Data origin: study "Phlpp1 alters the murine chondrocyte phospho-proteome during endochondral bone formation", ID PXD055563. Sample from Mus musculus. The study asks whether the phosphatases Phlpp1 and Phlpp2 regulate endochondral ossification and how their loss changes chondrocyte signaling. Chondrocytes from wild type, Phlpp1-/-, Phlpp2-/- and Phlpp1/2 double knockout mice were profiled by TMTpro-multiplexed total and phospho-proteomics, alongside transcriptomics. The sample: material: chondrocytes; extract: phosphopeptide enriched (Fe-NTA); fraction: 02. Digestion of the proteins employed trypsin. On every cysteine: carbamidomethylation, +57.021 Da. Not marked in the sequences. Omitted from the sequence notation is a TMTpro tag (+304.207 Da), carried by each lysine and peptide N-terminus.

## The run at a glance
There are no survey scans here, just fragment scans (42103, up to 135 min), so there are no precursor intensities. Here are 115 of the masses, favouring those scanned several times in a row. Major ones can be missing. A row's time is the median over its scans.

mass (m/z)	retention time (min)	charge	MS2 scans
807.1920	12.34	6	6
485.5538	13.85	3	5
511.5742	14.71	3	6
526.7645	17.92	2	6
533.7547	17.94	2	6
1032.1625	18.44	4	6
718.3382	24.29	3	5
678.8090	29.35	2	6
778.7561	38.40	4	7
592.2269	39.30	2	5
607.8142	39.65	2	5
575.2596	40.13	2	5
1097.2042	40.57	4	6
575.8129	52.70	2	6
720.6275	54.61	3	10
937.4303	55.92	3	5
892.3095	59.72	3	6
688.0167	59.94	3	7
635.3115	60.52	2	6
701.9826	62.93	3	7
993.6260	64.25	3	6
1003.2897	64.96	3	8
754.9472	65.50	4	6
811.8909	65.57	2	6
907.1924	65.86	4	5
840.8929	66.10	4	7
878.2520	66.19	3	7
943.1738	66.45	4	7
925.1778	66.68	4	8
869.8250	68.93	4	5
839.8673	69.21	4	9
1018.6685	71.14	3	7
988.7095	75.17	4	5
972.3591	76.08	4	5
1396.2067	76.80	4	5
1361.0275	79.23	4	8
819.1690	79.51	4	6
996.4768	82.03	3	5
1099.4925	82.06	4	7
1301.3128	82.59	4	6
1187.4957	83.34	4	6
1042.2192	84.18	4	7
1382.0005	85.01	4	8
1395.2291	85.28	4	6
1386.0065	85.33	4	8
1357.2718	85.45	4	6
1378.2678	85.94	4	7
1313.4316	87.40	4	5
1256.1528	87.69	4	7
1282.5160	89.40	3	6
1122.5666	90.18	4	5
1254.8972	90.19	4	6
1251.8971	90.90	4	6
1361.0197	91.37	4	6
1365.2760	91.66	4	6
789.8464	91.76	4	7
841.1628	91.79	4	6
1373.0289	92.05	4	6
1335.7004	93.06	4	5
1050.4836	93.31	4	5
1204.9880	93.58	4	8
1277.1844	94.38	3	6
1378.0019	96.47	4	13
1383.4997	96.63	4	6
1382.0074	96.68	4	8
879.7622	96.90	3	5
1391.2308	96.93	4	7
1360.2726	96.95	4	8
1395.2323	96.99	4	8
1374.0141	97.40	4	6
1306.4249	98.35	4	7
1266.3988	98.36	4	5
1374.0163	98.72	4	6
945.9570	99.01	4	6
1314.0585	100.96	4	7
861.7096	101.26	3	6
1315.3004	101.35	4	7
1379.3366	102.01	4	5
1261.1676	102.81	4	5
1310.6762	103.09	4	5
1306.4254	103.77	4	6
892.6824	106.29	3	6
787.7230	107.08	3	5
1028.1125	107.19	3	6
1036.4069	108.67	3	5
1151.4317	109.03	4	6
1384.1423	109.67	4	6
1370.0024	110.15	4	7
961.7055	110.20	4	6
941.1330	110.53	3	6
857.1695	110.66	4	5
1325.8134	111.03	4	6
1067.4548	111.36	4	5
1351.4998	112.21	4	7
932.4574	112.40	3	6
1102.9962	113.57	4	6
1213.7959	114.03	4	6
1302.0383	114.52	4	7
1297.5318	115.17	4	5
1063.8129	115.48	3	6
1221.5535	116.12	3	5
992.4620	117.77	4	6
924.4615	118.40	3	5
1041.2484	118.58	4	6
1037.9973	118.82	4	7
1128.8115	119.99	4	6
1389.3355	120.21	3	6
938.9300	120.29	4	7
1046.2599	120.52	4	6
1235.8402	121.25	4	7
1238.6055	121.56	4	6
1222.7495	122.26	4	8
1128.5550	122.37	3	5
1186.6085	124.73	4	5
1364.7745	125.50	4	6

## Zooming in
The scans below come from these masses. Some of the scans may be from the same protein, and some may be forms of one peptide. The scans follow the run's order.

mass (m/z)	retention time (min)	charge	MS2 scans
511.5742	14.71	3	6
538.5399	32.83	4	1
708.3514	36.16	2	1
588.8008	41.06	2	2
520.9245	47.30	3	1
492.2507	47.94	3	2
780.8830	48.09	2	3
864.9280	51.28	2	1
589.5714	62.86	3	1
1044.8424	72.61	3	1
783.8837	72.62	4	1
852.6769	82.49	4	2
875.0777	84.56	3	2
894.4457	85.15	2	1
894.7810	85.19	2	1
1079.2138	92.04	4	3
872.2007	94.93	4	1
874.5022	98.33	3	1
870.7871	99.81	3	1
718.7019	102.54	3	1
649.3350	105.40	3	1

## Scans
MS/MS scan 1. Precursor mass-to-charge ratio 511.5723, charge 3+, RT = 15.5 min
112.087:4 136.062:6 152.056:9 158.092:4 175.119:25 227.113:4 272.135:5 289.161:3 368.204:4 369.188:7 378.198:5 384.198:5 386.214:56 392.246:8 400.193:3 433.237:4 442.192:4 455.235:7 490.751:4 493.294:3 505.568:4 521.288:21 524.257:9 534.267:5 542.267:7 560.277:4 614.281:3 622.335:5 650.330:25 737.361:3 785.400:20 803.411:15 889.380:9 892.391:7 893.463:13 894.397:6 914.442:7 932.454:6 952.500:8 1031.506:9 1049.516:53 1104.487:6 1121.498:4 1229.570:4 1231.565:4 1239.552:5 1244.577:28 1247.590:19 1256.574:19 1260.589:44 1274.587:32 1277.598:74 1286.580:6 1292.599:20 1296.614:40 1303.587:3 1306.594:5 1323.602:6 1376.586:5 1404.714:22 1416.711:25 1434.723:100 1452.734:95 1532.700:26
Possible identities: {"SEESRSS(+79.97)PNR": "confident"}
Source protein: DNA replication licensing factor MCM4 (Mcm4, P49717)
What each peak is: 386.214 = y3 | 1049.516 = b7-H3PO4 | 1532.700 = p | 175.119 = y1 | 650.330 = b3 | 521.288 = b2 | 785.400 = y7-H3PO4 | 893.463 = b5 | 392.246 = b1 | 542.267 = y5-H3PO4 | 369.188 = y3-NH3 | 455.235 = y4-H3PO4 | 914.442 = y8-H3PO4 | 272.135 = y2-NH3 | 622.335 = a3 | 368.204 = y3-H2O | 442.192 = y7^2 | 158.092 = y1-NH3 | 490.751 = b6^2 | 112.087 = immonium R-NH3 | 505.568 = p-H2O^3 | 737.361 = b4 | 493.294 = a2 | 289.161 = y2

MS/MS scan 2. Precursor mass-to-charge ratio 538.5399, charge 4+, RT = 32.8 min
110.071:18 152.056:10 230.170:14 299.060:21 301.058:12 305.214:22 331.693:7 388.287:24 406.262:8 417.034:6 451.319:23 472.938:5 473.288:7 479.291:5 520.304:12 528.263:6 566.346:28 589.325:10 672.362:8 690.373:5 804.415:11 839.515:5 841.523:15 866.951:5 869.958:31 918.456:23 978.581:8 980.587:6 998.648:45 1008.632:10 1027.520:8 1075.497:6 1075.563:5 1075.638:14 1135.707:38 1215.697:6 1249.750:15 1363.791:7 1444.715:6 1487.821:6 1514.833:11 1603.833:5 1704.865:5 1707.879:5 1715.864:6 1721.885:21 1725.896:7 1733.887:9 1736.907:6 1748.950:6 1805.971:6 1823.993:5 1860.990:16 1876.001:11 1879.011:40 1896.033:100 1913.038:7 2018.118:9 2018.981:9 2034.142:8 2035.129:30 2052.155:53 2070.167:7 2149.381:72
Possible identities: {"TNS(+79.97)TNNHKDK": "probable", "TNST(+79.97)NNHKDK": "unlikely"}
Too few site-determining ions to place the modification firmly.
Source protein: Neuroplastin (Nptn, P97300)
What each peak is (best match): 998.648 = y3 | 1135.707 = y4 | 566.346 = y2 | 451.319 = y1 | 918.456 = b6-H3PO4 | 305.214 = intact tag | 110.071 = immonium H | 1249.750 = y5 | 520.304 = b2 | 804.415 = b5-H3PO4 | 589.325 = b3-H3PO4 | 406.262 = b1 | 1363.791 = y6 | 1487.821 = b8-H3PO4 | 528.263 = b7-H3PO4^2 | 690.373 = b4-H3PO4

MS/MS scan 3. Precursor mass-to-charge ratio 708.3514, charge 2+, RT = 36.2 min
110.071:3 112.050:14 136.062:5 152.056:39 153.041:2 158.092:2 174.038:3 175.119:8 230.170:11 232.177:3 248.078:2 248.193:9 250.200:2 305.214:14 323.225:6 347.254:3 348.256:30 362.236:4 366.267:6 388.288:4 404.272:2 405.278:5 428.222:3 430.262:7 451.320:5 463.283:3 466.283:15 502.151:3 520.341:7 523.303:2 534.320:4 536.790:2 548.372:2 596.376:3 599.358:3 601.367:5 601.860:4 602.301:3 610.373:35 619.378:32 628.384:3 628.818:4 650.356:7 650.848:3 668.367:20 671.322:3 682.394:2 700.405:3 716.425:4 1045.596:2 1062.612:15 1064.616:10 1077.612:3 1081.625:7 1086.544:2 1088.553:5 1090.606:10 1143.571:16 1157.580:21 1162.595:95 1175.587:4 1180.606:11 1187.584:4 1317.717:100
Possible identities: {"GTALS(+79.97)NGQGAR": "probable"}
Source protein: Cytoplasmic protein NCK2 (Nck2, O55033)
What each peak is: 305.214 = intact tag | 175.119 = y1 | 534.320 = b3 | 716.425 = b5-H3PO4 | 362.236 = b1 | 602.301 = y6 | 428.222 = y9-H3PO4^2 | 463.283 = b2 | 671.322 = y7-H3PO4 | 158.092 = y1-NH3

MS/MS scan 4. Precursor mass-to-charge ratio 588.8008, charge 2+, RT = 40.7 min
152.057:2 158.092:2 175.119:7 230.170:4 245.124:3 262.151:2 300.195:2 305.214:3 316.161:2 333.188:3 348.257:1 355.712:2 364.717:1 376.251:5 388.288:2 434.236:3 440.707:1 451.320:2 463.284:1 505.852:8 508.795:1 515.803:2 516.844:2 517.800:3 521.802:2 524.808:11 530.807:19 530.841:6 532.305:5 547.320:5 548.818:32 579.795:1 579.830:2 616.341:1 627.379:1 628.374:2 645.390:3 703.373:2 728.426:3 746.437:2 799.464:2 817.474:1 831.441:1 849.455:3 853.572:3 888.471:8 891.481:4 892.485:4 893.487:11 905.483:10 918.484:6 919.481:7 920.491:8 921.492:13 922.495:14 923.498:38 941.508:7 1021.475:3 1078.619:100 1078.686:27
Possible identities: {"ASS(+79.97)LTASR": "probable"}
Source protein: Dynamin-binding protein (Dnmbp, Q6TXD4)
What each peak is: 175.119 = y1 | 547.320 = y5 | 532.305 = b3-H3PO4 | 376.251 = b1 | 245.124 = y2-NH3 | 645.390 = b4-H3PO4 | 434.236 = y4 | 305.214 = intact tag | 333.188 = y3 | 262.151 = y2 | 746.437 = b5-H3PO4 | 703.373 = y7-H3PO4 | 158.092 = y1-NH3 | 316.161 = y3-NH3 | 817.474 = b6-H3PO4 | 463.284 = b2 | 348.257 = a1 | 616.341 = y6-H3PO4 | 579.795 = p-H2O^2

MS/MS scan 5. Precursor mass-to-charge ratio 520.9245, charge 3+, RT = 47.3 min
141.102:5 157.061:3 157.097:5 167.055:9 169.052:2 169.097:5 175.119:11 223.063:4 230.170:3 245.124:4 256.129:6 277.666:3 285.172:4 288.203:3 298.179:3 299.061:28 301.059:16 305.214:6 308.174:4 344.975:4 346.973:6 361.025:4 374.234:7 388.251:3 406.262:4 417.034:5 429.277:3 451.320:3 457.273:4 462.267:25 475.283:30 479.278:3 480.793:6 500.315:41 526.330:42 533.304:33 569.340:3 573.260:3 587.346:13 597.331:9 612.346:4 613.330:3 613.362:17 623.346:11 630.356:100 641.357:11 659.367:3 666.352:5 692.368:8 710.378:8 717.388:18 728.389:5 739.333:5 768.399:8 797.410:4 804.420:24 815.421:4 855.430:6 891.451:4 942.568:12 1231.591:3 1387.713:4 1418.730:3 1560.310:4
Possible identities: {"TS(+79.97)PSSSPASLSR": "confident"}
Source protein: Choline-phosphate cytidylyltransferase A (Pcyt1a, P49586)
What each peak is: 630.356 = y6 | 533.304 = y5 | 475.283 = b2-H3PO4 | 462.267 = y4 | 804.420 = y8 | 717.388 = y7 | 175.119 = y1 | 256.129 = int SPA | 305.214 = intact tag | 739.333 = b4-H2O | 141.102 = int PA-CO | 169.097 = int PA | 891.451 = y9 | 406.262 = b1 | 245.124 = y2-NH3 | 612.346 = y6-H2O | 613.330 = y6-NH3 | 659.367 = b4-H3PO4 | 573.260 = b2

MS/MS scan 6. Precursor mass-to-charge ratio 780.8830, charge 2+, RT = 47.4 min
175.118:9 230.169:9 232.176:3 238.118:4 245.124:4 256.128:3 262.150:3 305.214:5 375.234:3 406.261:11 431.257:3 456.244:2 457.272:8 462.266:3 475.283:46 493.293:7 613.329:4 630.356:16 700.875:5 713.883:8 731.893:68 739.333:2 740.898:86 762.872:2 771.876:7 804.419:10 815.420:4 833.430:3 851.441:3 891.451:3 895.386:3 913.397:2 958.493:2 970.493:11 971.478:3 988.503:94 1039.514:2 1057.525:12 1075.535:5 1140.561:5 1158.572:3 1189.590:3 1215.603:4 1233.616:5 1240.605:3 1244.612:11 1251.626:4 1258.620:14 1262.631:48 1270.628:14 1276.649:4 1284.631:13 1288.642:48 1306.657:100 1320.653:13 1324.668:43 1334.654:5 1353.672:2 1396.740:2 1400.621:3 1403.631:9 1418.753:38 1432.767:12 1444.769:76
Same neutral mass as scan 5, in a different charge state and at about the same time. Shared peaks include scan 5's b1, y1, y4, y6, y8 and y9.
Possible identities: {"TS(+79.97)PSSSPASLSR": "confident"}
Source protein: Choline-phosphate cytidylyltransferase A (Pcyt1a, P49586)
What each peak is: 988.503 = y10 | 731.893 = p-H3PO4^2 | 475.283 = b2-H3PO4 | 630.356 = y6 | 1057.525 = y11-H3PO4 | 406.261 = b1 | 970.493 = y10-H2O | 804.419 = y8 | 175.118 = y1 | 771.876 = p-H2O^2 | 305.214 = intact tag | 613.329 = y6-NH3 | 245.124 = y2-NH3 | 238.118 = int SPA-H2O | 891.451 = y9 | 462.266 = y4 | 262.150 = y2 | 971.478 = y10-NH3 | 256.128 = int SPA | 375.234 = y3 | 833.430 = b6-H3PO4 | 739.333 = b4-H2O | 913.397 = b6-H2O | 456.244 = int PASLS

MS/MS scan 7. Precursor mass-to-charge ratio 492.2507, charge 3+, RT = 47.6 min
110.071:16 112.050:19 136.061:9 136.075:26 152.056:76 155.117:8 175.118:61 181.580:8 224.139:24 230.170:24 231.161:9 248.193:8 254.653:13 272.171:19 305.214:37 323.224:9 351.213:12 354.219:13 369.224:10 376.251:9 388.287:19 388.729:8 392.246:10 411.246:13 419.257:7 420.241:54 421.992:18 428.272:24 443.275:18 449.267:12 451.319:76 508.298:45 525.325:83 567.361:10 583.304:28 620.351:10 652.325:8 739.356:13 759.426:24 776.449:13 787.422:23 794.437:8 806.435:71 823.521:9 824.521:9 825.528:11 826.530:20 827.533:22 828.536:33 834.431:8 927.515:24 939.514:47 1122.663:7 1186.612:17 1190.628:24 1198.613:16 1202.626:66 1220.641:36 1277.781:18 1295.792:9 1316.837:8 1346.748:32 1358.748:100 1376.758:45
Possible identities: {"DYSS(+79.97)LPPRR": "probable", "DYS(+79.97)SLPPRR": "unlikely"}
Too few site-determining ions to place the modification firmly.
Source protein: Dynamin-binding protein (Dnmbp, Q6TXD4)
What each peak is (best match): 525.325 = y4 | 175.118 = y1 | 420.241 = b1 | 508.298 = y4-NH3 | 305.214 = intact tag | 583.304 = b2 | 136.075 = immonium Y | 428.272 = y3 | 411.246 = y3-NH3 | 254.653 = y4-NH3^2 | 354.219 = y6-H3PO4^2 | 739.356 = b4-H3PO4 | 351.213 = int PPR | 392.246 = a1 | 652.325 = b3-H2O

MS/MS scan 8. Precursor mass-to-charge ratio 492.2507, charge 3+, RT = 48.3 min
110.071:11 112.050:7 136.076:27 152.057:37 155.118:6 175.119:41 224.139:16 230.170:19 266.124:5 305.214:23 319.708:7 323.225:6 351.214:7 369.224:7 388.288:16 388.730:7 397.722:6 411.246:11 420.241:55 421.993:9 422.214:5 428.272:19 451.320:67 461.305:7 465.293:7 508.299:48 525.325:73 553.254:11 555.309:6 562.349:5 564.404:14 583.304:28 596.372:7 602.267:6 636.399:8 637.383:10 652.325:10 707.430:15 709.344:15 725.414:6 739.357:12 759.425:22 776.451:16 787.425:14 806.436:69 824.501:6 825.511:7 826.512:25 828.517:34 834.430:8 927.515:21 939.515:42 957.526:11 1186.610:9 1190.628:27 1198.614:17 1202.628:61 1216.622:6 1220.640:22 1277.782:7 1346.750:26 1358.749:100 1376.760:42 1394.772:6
The same precursor as scan 7. Shared peaks include scan 7's b1, b2, y1, y3 and y4.
Possible identities: {"DYSS(+79.97)LPPRR": "likely", "DYS(+79.97)SLPPRR": "unlikely"}
Too few site-determining ions to place the modification firmly.
Source protein: Dynamin-binding protein (Dnmbp, Q6TXD4)
What each peak is (best match): 525.325 = y4 | 420.241 = b1 | 508.299 = y4-NH3 | 175.119 = y1 | 583.304 = b2 | 136.076 = immonium Y | 305.214 = intact tag | 428.272 = y3 | 707.430 = y6-H3PO4 | 739.357 = b4-H3PO4 | 411.246 = y3-NH3 | 957.526 = y8-H3PO4 | 652.325 = b3-H2O | 351.214 = int PPR | 319.708 = y5^2 | 555.309 = a2

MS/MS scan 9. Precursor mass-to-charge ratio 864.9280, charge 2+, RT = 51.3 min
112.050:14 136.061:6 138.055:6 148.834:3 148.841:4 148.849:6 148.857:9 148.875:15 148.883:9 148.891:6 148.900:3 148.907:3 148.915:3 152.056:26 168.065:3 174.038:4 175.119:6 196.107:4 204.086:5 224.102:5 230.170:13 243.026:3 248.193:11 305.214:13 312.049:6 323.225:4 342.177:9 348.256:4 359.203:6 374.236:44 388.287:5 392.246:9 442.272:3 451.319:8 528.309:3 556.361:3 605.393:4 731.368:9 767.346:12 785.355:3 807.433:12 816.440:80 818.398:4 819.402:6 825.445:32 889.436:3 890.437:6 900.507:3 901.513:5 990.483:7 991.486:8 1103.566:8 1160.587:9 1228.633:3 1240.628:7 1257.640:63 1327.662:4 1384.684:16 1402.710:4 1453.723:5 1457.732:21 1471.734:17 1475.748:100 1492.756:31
Possible identities: {"S(+79.97)PGLTASPTSSPSR": "confident"}
Source protein: FHF complex subunit HOOK-interacting protein 1B (Fhip1b, Q3U2I3)
What each peak is: 1257.640 = y13 | 305.214 = intact tag | 731.368 = y7 | 342.177 = y3-NH3 | 1160.587 = y12 | 991.486 = y10 M+1 | 1103.566 = y11 | 990.483 = y10 | 175.119 = y1 | 359.203 = y3 | 818.398 = y8 | 900.507 = b7-H3PO4 | 528.309 = b3-H3PO4 | 889.436 = y9

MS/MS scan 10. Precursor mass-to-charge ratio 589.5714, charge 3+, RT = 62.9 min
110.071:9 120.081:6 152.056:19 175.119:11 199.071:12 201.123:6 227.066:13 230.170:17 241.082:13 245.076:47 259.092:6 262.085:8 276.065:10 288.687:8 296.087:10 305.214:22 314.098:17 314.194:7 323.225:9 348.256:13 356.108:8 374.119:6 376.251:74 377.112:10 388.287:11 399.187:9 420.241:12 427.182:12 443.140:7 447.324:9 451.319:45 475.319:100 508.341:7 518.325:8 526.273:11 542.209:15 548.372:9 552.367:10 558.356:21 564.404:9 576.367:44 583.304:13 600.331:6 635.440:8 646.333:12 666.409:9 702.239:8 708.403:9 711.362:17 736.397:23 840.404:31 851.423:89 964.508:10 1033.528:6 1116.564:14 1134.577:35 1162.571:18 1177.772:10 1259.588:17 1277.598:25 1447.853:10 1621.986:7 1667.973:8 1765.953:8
Possible identities: {"AVTCDIS(+79.97)EDEED": "confident"}
Source protein: Choline-phosphate cytidylyltransferase A (Pcyt1a, P49586)
What each peak is: 475.319 = b2 | 851.423 = b5 | 376.251 = b1 | 245.076 = y2-H2O | 576.367 = b3 | 1277.598 = b9-H3PO4 | 736.397 = b4 | 305.214 = intact tag | 558.356 = b3-H2O | 1162.571 = b8-H3PO4 | 348.256 = a1 | 241.082 = int EE-H2O | 276.065 = int CD | 964.508 = b6 | 377.112 = int TCD | 548.372 = a3 | 447.324 = a2 | 708.403 = a4 | 262.085 = int TC | 201.123 = int VT | 259.092 = int EE | 1033.528 = b7-H3PO4 | 374.119 = y3-H2O

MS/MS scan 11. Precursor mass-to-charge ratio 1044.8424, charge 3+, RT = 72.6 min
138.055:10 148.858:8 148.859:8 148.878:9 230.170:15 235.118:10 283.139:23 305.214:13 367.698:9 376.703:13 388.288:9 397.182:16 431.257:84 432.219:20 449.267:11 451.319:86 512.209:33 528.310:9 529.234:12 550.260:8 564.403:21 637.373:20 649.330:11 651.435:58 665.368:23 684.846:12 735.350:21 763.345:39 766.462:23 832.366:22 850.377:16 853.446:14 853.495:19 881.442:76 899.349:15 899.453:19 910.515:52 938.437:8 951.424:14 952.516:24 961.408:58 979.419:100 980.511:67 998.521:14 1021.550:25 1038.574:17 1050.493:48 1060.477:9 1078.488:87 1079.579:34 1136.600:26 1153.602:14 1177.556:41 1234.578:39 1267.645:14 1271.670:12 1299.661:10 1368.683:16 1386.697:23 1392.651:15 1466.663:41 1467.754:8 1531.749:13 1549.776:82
Possible identities: {"GS(+79.97)PHSEVVGYSVPGQNDQGSDSIK": "confident"}
Source protein: a variant or close relative of Dynamin-binding protein (Dnmbp, Q6TXD4)
What each peak is: 979.419 = b6 | 1078.488 = b7 | 451.319 = y1 | 431.257 = b2-H3PO4 | 1549.776 = y12 | 881.442 = b6-H3PO4 | 980.511 = b7-H3PO4 | 961.408 = b6-H2O | 651.435 = y3 | 910.515 = y6 | 1050.493 = a7 | 1177.556 = b8 | 1466.663 = b11-H2O | 763.345 = b4 | 1234.578 = b9 | 1079.579 = b8-H3PO4 | 512.209 = int PGQND | 1136.600 = b9-H3PO4 | 1021.550 = y7-NH3 | 766.462 = y4 | 1386.697 = b11-H3PO4 | 665.368 = b4-H3PO4 | 283.139 = int PGQ | 832.366 = b5-H2O | 564.403 = y2 | 735.350 = a4 | 853.495 = y5 | 1038.574 = y7 | 850.377 = b5 | 397.182 = int PGQN | 951.424 = a6 | 1153.602 = y8 | 1267.645 = y9 | 376.703 = b5-H3PO4^2 | 305.214 = intact tag | 529.234 = b2 | 649.330 = int PHSEVV | 235.118 = int PH | 1299.661 = b10-H3PO4 | 1060.477 = b7-H2O | 528.310 = b3-H3PO4 | 550.260 = int PHSEV

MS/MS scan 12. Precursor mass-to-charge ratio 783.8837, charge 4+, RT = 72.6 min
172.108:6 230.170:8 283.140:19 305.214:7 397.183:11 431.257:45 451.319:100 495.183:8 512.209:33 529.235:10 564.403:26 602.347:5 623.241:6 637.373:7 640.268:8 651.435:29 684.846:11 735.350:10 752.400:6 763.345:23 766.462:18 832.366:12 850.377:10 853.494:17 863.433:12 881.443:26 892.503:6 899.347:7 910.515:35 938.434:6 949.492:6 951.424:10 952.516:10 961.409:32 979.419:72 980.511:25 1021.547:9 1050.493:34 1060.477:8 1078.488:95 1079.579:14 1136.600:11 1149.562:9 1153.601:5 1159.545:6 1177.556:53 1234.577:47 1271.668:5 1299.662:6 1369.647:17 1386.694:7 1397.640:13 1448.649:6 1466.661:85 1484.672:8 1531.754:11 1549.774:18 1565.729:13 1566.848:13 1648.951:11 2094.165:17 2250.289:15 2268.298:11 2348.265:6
Same neutral mass as scan 11, at another charge and at about the same time. Shared peaks include that scan's y1, y2, y3, y4, y5, y6, y8 and y12.
Possible identities: {"GS(+79.97)PHSEVVGYSVPGQNDQGSDSIK": "confident"}
Source protein: a variant or close relative of Dynamin-binding protein (Dnmbp, Q6TXD4)
What each peak is: 451.319 = y1 | 1078.488 = b7 | 1466.661 = b11-H2O | 979.419 = b6 | 1177.556 = b8 | 1234.577 = b9 | 431.257 = b2-H3PO4 | 910.515 = y6 | 1050.493 = a7 | 512.209 = int PGQND | 961.409 = b6-H2O | 651.435 = y3 | 564.403 = y2 | 881.443 = b6-H3PO4 | 980.511 = b7-H3PO4 | 763.345 = b4 | 283.140 = int PGQ | 766.462 = y4 | 1549.774 = y12 | 853.494 = y5 | 1369.647 = a10 | 1079.579 = b8-H3PO4 | 1565.729 = b12-H2O | 1397.640 = b10 | 832.366 = b5-H2O | 1531.754 = y12-H2O | 397.183 = int PGQN | 1136.600 = b9-H3PO4 | 951.424 = a6 | 850.377 = b5 | 529.235 = b2 | 735.350 = a4 | 1149.562 = a8 | 1021.547 = y7-NH3 | 1060.477 = b7-H2O | 1484.672 = b11 | 640.268 = int PGQNDQ | 305.214 = intact tag | 1386.694 = b11-H3PO4 | 1299.662 = b10-H3PO4 | 752.400 = b5-H3PO4 | 1159.545 = b8-H2O | 892.503 = y6-H2O | 1153.601 = y8

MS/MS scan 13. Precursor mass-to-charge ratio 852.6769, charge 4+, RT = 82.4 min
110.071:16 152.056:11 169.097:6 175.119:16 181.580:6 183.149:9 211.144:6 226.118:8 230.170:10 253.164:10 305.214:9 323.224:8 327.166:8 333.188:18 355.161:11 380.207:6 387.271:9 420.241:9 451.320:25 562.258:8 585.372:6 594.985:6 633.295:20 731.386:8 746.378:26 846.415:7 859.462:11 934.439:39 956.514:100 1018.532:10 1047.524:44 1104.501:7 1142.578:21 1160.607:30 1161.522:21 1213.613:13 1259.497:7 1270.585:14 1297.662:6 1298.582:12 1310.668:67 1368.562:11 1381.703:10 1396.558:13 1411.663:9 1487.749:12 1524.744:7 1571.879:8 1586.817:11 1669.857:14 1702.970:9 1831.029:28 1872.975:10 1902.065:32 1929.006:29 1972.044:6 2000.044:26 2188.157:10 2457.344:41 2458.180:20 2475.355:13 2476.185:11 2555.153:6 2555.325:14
Possible identities: {"DGRGS(+79.97)EKS(+79.97)VTIQAPAGEPLLANDSAR": "probable", "DGRGS(+79.97)EKSVT(+79.97)IQAPAGEPLLANDSAR": "unlikely"}
Too few site-determining ions to place the modification firmly.
Source protein: Vang-like protein 1 (Vangl1, Q80Z96)
What each peak is (best match): 956.514 = y9 | 1310.668 = y13 | 1929.006 = b12-H3PO4 | 746.378 = y7 | 2000.044 = b13-H3PO4 | 1142.578 = y11 | 633.295 = y6 | 333.188 = y3 | 175.119 = y1 | 1213.613 = y12 | 1487.749 = b8-H3PO4 | 859.462 = y8 | 1586.817 = b9-H3PO4 | 355.161 = int PAGE | 1381.703 = y14 | 420.241 = b1 | 305.214 = intact tag | 562.258 = y5 | 226.118 = int PAG | 380.207 = b5-H3PO4^2

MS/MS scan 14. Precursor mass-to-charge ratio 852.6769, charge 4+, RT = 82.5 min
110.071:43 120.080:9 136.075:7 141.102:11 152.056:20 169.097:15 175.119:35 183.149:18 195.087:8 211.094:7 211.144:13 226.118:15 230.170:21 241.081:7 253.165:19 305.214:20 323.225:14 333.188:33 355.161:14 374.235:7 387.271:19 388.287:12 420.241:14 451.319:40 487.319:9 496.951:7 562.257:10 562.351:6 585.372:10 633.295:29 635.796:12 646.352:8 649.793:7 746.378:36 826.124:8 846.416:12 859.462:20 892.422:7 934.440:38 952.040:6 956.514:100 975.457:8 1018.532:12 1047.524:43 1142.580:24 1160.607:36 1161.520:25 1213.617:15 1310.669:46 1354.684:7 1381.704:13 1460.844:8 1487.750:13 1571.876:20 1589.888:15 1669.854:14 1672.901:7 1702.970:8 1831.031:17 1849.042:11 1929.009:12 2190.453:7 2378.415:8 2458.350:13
Same precursor as scan 13 and at about the same time. Shared peaks include scan 13's y6, y7, y8, y9, y11, y12, y13 and y14.
Possible identities: {"DGRGS(+79.97)EKS(+79.97)VTIQAPAGEPLLANDSAR": "likely", "DGRGS(+79.97)EKSVT(+79.97)IQAPAGEPLLANDSAR": "unlikely", "DGRGSEKS(+79.97)VT(+79.97)IQAPAGEPLLANDSAR": "unlikely"}
Too few site-determining ions to place the modification firmly.
Source protein: Vang-like protein 1 (Vangl1, Q80Z96)
What each peak is (best match): 956.514 = y9 | 1310.669 = y13 | 746.378 = y7 | 175.119 = y1 | 333.188 = y3 | 633.295 = y6 | 1142.580 = y11 | 305.214 = intact tag | 859.462 = y8 | 226.118 = int PAG | 1213.617 = y12 | 420.241 = b1 | 355.161 = int PAGE | 1487.750 = b8-H3PO4 | 1381.704 = y14 | 1929.009 = b12-H3PO4 | 562.257 = y5

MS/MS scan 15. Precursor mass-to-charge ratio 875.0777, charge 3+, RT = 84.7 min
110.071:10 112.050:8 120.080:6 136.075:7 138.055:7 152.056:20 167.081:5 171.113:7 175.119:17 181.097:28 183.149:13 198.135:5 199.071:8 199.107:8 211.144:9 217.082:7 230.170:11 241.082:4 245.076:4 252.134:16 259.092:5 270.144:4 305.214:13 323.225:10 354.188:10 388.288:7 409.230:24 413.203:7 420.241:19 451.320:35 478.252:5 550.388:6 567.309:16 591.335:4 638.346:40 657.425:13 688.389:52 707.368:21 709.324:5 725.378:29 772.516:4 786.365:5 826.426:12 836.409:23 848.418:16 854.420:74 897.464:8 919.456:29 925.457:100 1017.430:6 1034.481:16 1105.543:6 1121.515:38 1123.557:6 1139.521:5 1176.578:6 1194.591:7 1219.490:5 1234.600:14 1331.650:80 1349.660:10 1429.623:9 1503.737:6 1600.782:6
Possible identities: {"DFASEAPTAPLSDACPLS(+79.97)PHR": "confident"}
Source protein: Myosin phosphatase Rho-interacting protein (Mprip, P97434)
What each peak is: 925.457 = b6 | 1331.650 = y12-H3PO4 | 854.420 = b5 | 688.389 = y6-H3PO4 | 638.346 = b3 | 1121.515 = y10-H3PO4 | 919.456 = y8-H3PO4 | 725.378 = b4 | 181.097 = int PT-H2O | 409.230 = y3 | 836.409 = b5-H2O | 707.368 = b4-H2O | 420.241 = b1 | 175.119 = y1 | 848.418 = y7-H3PO4 | 252.134 = int APT-H2O | 567.309 = b2 | 1034.481 = y9-H3PO4 | 1234.600 = y11-H3PO4 | 305.214 = intact tag | 183.149 = int PL-CO | 826.426 = a5 | 110.071 = immonium H | 1429.623 = y12 | 211.144 = int PL | 199.071 = int SE-H2O | 897.464 = a6 | 199.107 = int PT | 217.082 = int SE | 171.113 = int PT-CO | 413.203 = int PLSD | 1194.591 = b9 | 1176.578 = b9-H2O | 120.080 = immonium F | 1105.543 = b8-H2O | 1600.782 = y15-H3PO4 | 1503.737 = y14-H3PO4 | 1123.557 = b8 | 1017.430 = y8 | 478.252 = y4-H3PO4 | 786.365 = y6 | 1219.490 = y10 | 270.144 = int APT | 591.335 = y5-H3PO4

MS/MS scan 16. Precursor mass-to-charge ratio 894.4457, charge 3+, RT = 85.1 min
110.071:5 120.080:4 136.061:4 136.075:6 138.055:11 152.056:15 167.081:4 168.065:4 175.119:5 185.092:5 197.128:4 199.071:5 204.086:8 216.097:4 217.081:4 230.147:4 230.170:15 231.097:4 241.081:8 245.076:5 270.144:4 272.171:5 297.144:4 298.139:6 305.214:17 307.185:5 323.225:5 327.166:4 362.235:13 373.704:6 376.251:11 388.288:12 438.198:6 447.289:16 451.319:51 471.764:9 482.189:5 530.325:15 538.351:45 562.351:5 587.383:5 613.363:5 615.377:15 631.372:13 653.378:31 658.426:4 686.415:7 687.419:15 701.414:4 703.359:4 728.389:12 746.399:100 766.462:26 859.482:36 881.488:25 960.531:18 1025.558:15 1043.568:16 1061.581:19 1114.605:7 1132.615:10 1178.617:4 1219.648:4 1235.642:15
Possible identities: {"GPATDITTASQGDS(+79.97)LDLDSK as its M+1 isotope": "confident"}
Source protein: Dynamin-binding protein (Dnmbp, Q6TXD4)
What each peak is: 746.399 = b5 | 451.319 = y1 | 538.351 = y2 | 859.482 = b6 | 653.378 = y3 | 766.462 = y4 | 881.488 = y5 | 1061.581 = b8 | 960.531 = b7 | 305.214 = intact tag | 1043.568 = b8-H2O | 1235.642 = y9-H3PO4 | 530.325 = b3 | 362.235 = b1 | 631.372 = b4 | 728.389 = b5-H2O | 1132.615 = b9 | 1114.605 = b9-H2O | 199.071 = int TD-H2O | 613.363 = b4-H2O | 1178.617 = y8-H3PO4 | 1219.648 = b10 | 270.144 = int PAT | 216.097 = int SQ | 217.081 = int TD

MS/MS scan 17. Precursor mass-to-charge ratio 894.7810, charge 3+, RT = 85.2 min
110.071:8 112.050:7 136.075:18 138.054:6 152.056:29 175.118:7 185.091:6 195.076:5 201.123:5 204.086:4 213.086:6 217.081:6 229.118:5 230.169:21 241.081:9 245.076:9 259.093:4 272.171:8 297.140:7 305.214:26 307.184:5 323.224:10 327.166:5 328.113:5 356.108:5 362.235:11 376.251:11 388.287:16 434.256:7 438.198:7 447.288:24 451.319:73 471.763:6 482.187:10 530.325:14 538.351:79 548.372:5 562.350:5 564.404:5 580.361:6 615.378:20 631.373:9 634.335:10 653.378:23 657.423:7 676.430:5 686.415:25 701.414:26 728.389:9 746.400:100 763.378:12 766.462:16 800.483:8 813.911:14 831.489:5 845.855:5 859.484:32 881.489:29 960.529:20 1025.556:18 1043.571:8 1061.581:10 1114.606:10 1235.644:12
Possible identities: {"GPATDITTASQGDS(+79.97)LDLDSK as its M+2 isotope": "likely", "GPATDITTAS(+79.97)QGDSLDLDSK as its M+2 isotope": "unlikely"}
Too few site-determining ions to place the modification firmly.
Source protein: Dynamin-binding protein (Dnmbp, Q6TXD4)
What each peak is (best match): 746.400 = b5 | 538.351 = y2 | 451.319 = y1 | 859.484 = b6 | 881.489 = y5 | 305.214 = intact tag | 653.378 = y3 | 960.529 = b7 | 766.462 = y4 | 530.325 = b3 | 1235.644 = y9-H3PO4 | 362.235 = b1 | 1061.581 = b8 | 1114.606 = b9-H2O | 631.373 = b4 | 728.389 = b5-H2O | 1043.571 = b8-H2O | 217.081 = int TD | 201.123 = int DI-CO | 229.118 = int DI | 831.489 = a6

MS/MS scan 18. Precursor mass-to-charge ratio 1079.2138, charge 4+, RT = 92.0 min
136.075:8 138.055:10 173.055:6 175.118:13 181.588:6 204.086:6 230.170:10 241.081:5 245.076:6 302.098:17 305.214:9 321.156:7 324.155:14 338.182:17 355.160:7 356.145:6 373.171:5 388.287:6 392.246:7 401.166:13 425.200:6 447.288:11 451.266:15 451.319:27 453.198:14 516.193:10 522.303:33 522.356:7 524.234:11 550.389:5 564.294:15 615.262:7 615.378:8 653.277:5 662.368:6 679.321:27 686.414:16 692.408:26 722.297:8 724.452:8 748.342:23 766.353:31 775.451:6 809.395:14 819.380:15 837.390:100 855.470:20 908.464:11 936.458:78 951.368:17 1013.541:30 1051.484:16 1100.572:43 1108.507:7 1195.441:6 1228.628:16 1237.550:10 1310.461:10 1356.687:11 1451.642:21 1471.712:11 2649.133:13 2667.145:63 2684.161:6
Possible identities: {"SGDDSAVN(+0.98)GEVDVPPEEAES(+79.97)GGDEDDQQSGTYGIALYR": "probable"}
Source protein: Dynamin-binding protein (Dnmbp, Q6TXD4)
What each peak is: 837.390 = b6 | 936.458 = b7 | 1100.572 = y10 | 522.303 = y4 | 766.353 = b5 | 1013.541 = y9 | 679.321 = b4 | 692.408 = y6 | 748.342 = b5-H2O | 1451.642 = b12 | 855.470 = y7 | 302.098 = int N(+0.98)GE | 338.182 = y2 | 1228.628 = y11 | 1051.484 = b8 | 564.294 = b3 | 819.380 = b6-H2O | 451.266 = y3 | 809.395 = a6 | 453.198 = int PPEE | 324.155 = int PPE | 401.166 = int VN(+0.98)GE | 175.118 = y1 | 524.234 = int PPEEA | 908.464 = a7 | 1471.712 = y13 | 1356.687 = y12 | 1237.550 = b10 | 305.214 = intact tag | 136.075 = immonium Y | 321.156 = y2-NH3 | 392.246 = b1 | 1108.507 = b9 | 173.055 = int GD | 356.145 = int PEE | 245.076 = int DE | 653.277 = int PPEEAE | 373.171 = int DSAV

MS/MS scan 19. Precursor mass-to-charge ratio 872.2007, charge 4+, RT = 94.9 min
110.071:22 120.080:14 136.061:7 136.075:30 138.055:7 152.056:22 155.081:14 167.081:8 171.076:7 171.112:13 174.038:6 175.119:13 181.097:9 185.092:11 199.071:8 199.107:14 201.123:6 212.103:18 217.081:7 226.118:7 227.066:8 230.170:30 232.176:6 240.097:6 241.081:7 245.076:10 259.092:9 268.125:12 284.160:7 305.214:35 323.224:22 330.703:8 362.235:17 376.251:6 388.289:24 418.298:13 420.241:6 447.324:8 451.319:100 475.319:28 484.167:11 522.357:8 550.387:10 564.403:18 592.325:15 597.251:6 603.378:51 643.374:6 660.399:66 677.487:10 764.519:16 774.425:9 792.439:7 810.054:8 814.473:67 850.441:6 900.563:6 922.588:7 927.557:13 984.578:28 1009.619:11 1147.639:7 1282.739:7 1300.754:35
Possible identities: {"GLQGPGLGYPTS(+79.97)STEDLQPGHSSASLIK": "unlikely", "GLQGPGLGYPTSS(+79.97)TEDLQPGHSSASLIK": "unlikely", "GLQGPGLGYPT(+79.97)SSTEDLQPGHSSASLIK": "unlikely", "GLQGPGLGYPTSST(+79.97)EDLQPGHSSASLIK": "unlikely"}
Too few site-determining ions to place the modification firmly.
Source protein: UPF0606 protein KIAA1549 (Kiaa1549, Q68FD9)
What each peak is (best match): 451.319 = y1 | 814.473 = b6 | 660.399 = b4 | 603.378 = b3 | 1300.754 = y10 | 305.214 = intact tag | 136.075 = immonium Y | 475.319 = b2 | 984.578 = b8 | 110.071 = immonium H | 212.103 = int GPG | 564.403 = y2 | 362.235 = b1 | 764.519 = y4 | 155.081 = int GP | 199.107 = int PT | 927.557 = b7 | 171.112 = int GL | 1009.619 = y7 | 677.487 = y3 | 245.076 = int ED | 181.097 = int PT-H2O | 447.324 = a2 | 227.066 = int ED-H2O | 1282.739 = y10-H2O | 226.118 = int QP | 1147.639 = b9 | 217.081 = int ED-CO | 922.588 = y6 | 643.374 = b4-NH3 | 201.123 = int SL

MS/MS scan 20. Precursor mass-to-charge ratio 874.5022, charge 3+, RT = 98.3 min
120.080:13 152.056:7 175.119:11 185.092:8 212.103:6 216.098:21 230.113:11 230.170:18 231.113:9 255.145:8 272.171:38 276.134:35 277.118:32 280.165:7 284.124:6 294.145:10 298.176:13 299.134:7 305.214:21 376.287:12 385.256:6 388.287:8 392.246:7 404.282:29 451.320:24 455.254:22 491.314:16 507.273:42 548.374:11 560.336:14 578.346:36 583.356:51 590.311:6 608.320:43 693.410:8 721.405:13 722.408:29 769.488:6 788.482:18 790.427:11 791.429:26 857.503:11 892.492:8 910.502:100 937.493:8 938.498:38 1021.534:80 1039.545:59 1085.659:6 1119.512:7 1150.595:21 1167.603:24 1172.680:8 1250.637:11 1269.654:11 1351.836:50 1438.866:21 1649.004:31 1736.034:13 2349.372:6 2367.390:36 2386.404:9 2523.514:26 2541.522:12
Possible identities: {"VSSPLSPLSPGIKS(+79.97)PTIPR": "confident"}
Source protein: CTTNBP2 N-terminal-like protein (Cttnbp2nl, Q99LJ0)
What each peak is: 583.356 = y5 | 1351.836 = y10-H3PO4 | 272.171 = y2 | 578.346 = b3 | 1649.004 = y13-H3PO4 | 404.282 = b1 | 1438.866 = y11-H3PO4 | 305.214 = intact tag | 788.482 = b5 | 491.314 = b2 | 560.336 = b3-H2O | 298.176 = int SPL | 1736.034 = y14-H3PO4 | 376.287 = a1 | 857.503 = b6-H2O | 175.119 = y1 | 255.145 = y2-NH3 | 1172.680 = b9 | 280.165 = int SPL-H2O | 1085.659 = b8 | 385.256 = y3

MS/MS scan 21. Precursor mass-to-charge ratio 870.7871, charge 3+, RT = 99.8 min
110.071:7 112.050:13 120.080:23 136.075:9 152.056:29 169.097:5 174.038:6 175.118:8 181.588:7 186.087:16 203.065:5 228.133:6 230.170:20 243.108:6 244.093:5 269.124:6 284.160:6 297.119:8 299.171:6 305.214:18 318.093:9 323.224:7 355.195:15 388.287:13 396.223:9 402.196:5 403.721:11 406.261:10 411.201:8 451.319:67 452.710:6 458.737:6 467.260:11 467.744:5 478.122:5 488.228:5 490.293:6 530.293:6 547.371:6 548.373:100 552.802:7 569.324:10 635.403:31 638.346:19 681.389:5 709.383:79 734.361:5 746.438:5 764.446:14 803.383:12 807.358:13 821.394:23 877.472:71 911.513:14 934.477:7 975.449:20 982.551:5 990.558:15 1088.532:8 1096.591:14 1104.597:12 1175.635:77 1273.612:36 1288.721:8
Possible identities: {"TYS(+79.97)APAINAIQGGAFESPK": "confident"}
Source protein: MKIAA0704 protein (mKIAA0704, Q6A012)
What each peak is: 548.373 = y2 | 709.383 = b4-H3PO4 | 1175.635 = b9-H3PO4 | 877.472 = b6-H3PO4 | 451.319 = y1 | 1273.612 = b9 | 635.403 = y3 | 120.080 = immonium F | 975.449 = b6 | 638.346 = b3-H3PO4 | 305.214 = intact tag | 186.087 = int NA | 990.558 = b7-H3PO4 | 764.446 = y4 | 911.513 = y5 | 1096.591 = y8 | 807.358 = b4 | 1104.597 = b8-H3PO4 | 467.260 = int PAINA | 406.261 = b1 | 569.324 = b2 | 136.075 = immonium Y | 396.223 = int PAIN | 1088.532 = b7 | 1288.721 = b10-H3PO4 | 243.108 = int QGG | 299.171 = int AIN | 228.133 = int IN | 982.551 = y6 | 746.438 = y4-H2O | 169.097 = int AP

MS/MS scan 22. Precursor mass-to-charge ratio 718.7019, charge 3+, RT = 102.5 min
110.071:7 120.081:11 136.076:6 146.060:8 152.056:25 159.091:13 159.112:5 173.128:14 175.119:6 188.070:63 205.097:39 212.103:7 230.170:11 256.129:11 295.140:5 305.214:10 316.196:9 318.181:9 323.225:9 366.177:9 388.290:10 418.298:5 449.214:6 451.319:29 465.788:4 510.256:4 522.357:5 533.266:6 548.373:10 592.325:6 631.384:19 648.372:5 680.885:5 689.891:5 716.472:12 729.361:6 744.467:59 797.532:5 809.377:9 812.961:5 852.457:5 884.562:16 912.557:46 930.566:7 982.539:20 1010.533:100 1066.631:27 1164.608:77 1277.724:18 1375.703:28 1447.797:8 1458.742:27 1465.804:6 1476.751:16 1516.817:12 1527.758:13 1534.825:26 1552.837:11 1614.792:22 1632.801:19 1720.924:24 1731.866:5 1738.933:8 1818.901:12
Possible identities: {"RTS(+79.97)LPAPGPNTSSVSLW": "likely", "RT(+79.97)SLPAPGPNTSSVSLW": "unlikely"}
Too few site-determining ions to place the modification firmly.
Source protein: MKIAA0704 protein (mKIAA0704, Q6A012)
What each peak is (best match): 1010.533 = b6 | 1164.608 = b8 | 744.467 = b4-H3PO4 | 912.557 = b6-H3PO4 | 205.097 = y1 | 1375.703 = b10 | 1066.631 = b8-H3PO4 | 1458.742 = b11-H2O | 982.539 = a6 | 631.384 = b3-H3PO4 | 1632.801 = b13-H2O | 1277.724 = b10-H3PO4 | 1476.751 = b11 | 159.091 = immonium W | 1818.901 = b15-H2O | 1552.837 = b13-H3PO4 | 305.214 = intact tag | 318.181 = y2 | 366.177 = int PGPN | 316.196 = b3-H3PO4^2 | 1738.933 = b15-H3PO4 | 212.103 = int PN | 729.361 = b3 | 1465.804 = b12-H3PO4 | 1731.866 = b14-H2O | 689.891 = b11-H3PO4^2

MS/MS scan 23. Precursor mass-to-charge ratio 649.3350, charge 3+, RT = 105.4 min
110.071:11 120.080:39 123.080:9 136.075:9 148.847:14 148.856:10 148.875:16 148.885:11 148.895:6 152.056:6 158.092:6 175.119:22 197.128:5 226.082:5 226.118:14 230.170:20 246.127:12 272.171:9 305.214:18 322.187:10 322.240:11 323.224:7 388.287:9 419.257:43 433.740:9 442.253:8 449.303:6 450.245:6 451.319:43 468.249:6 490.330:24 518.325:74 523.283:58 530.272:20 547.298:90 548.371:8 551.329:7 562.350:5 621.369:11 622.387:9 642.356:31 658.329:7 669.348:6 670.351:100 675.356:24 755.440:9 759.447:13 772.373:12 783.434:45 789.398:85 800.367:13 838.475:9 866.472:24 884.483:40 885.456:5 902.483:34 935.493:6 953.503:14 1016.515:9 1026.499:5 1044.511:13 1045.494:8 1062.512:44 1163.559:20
Possible identities: {"W(+31.99)FLTCINQPQFR": "probable"}
Source protein: Elongation factor 1-gamma (Eef1g, Q9D8N0)
What each peak is: 670.351 = b2 | 547.298 = y4 | 789.398 = y6 | 523.283 = b1 | 783.434 = b3 | 1062.512 = y8 | 884.483 = b4 | 120.080 = immonium F | 902.483 = y7 | 642.356 = a2 | 675.356 = y5 | 866.472 = b4-H2O | 175.119 = y1 | 1163.559 = y9 | 530.272 = y4-NH3 | 305.214 = intact tag | 226.118 = int QP | 1044.511 = b5 | 772.373 = y6-NH3 | 322.187 = y2 | 755.440 = a3 | 1016.515 = a5 | 1045.494 = y8-NH3 | 658.329 = y5-NH3 | 158.092 = y1-NH3 | 450.245 = y3 | 1026.499 = b5-H2O | 885.456 = y7-NH3

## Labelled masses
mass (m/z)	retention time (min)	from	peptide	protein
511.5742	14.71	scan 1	SEESRSS(+79.97)PNR	Mcm4
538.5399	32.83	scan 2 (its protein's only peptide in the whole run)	TNS(+79.97)TNNHKDK (site uncertain)	Nptn (rests on one peptide)
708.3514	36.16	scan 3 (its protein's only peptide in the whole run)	GTALS(+79.97)NGQGAR	Nck2 (rests on one peptide)
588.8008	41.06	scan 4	ASS(+79.97)LTASR	Dnmbp
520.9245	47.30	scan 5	TS(+79.97)PSSSPASLSR	Pcyt1a
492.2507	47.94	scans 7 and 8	DYSS(+79.97)LPPRR (site uncertain)	Dnmbp
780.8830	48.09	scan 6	TS(+79.97)PSSSPASLSR	Pcyt1a
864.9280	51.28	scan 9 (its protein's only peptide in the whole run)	S(+79.97)PGLTASPTSSPSR	Fhip1b (rests on one peptide)
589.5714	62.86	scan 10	AVTCDIS(+79.97)EDEED	Pcyt1a
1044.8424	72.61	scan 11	GS(+79.97)PHSEVVGYSVPGQNDQGSDSIK	a variant or close relative of Dnmbp
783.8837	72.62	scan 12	GS(+79.97)PHSEVVGYSVPGQNDQGSDSIK	a variant or close relative of Dnmbp
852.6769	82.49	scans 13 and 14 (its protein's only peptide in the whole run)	DGRGS(+79.97)EKS(+79.97)VTIQAPAGEPLLANDSAR (site uncertain)	Vangl1 (rests on one peptide)
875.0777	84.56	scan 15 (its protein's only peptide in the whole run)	DFASEAPTAPLSDACPLS(+79.97)PHR	Mprip (rests on one peptide)
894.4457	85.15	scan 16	GPATDITTASQGDS(+79.97)LDLDSK as its M+1 isotope	Dnmbp
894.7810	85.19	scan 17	GPATDITTASQGDS(+79.97)LDLDSK as its M+2 isotope (site uncertain)	Dnmbp
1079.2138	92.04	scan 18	SGDDSAVN(+0.98)GEVDVPPEEAES(+79.97)GGDEDDQQSGTYGIALYR	Dnmbp
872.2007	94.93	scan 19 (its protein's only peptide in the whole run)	GLQGPGLGYPTS(+79.97)STEDLQPGHSSASLIK (site uncertain)	Kiaa1549 (rests on one peptide)
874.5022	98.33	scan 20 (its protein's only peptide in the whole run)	VSSPLSPLSPGIKS(+79.97)PTIPR	Cttnbp2nl (rests on one peptide)
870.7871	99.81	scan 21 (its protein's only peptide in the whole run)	TYS(+79.97)APAINAIQGGAFESPK	MKIAA0704 protein (Q6A012) (rests on one peptide)
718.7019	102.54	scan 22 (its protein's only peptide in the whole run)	RTS(+79.97)LPAPGPNTSSVSLW (site uncertain)	MKIAA0704 protein (Q6A012) (rests on one peptide)
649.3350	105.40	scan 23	W(+31.99)FLTCINQPQFR	Eef1g

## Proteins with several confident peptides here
- Scans 4, 7, 8, 11, 12, 16, 17 and 18: 5 peptides of Dynamin-binding protein (Dnmbp, Q6TXD4) or of its close relatives.
- Scans 5, 6 and 10: 2 peptides of Choline-phosphate cytidylyltransferase A (Pcyt1a, P49586). These scans cover residues 342-353 and 356-367 of its 367 residues.
- Scans 21 and 22: 2 peptides of MKIAA0704 protein (mKIAA0704, Q6A012). These scans cover residues 280-298 and 544-560 of its 824 residues.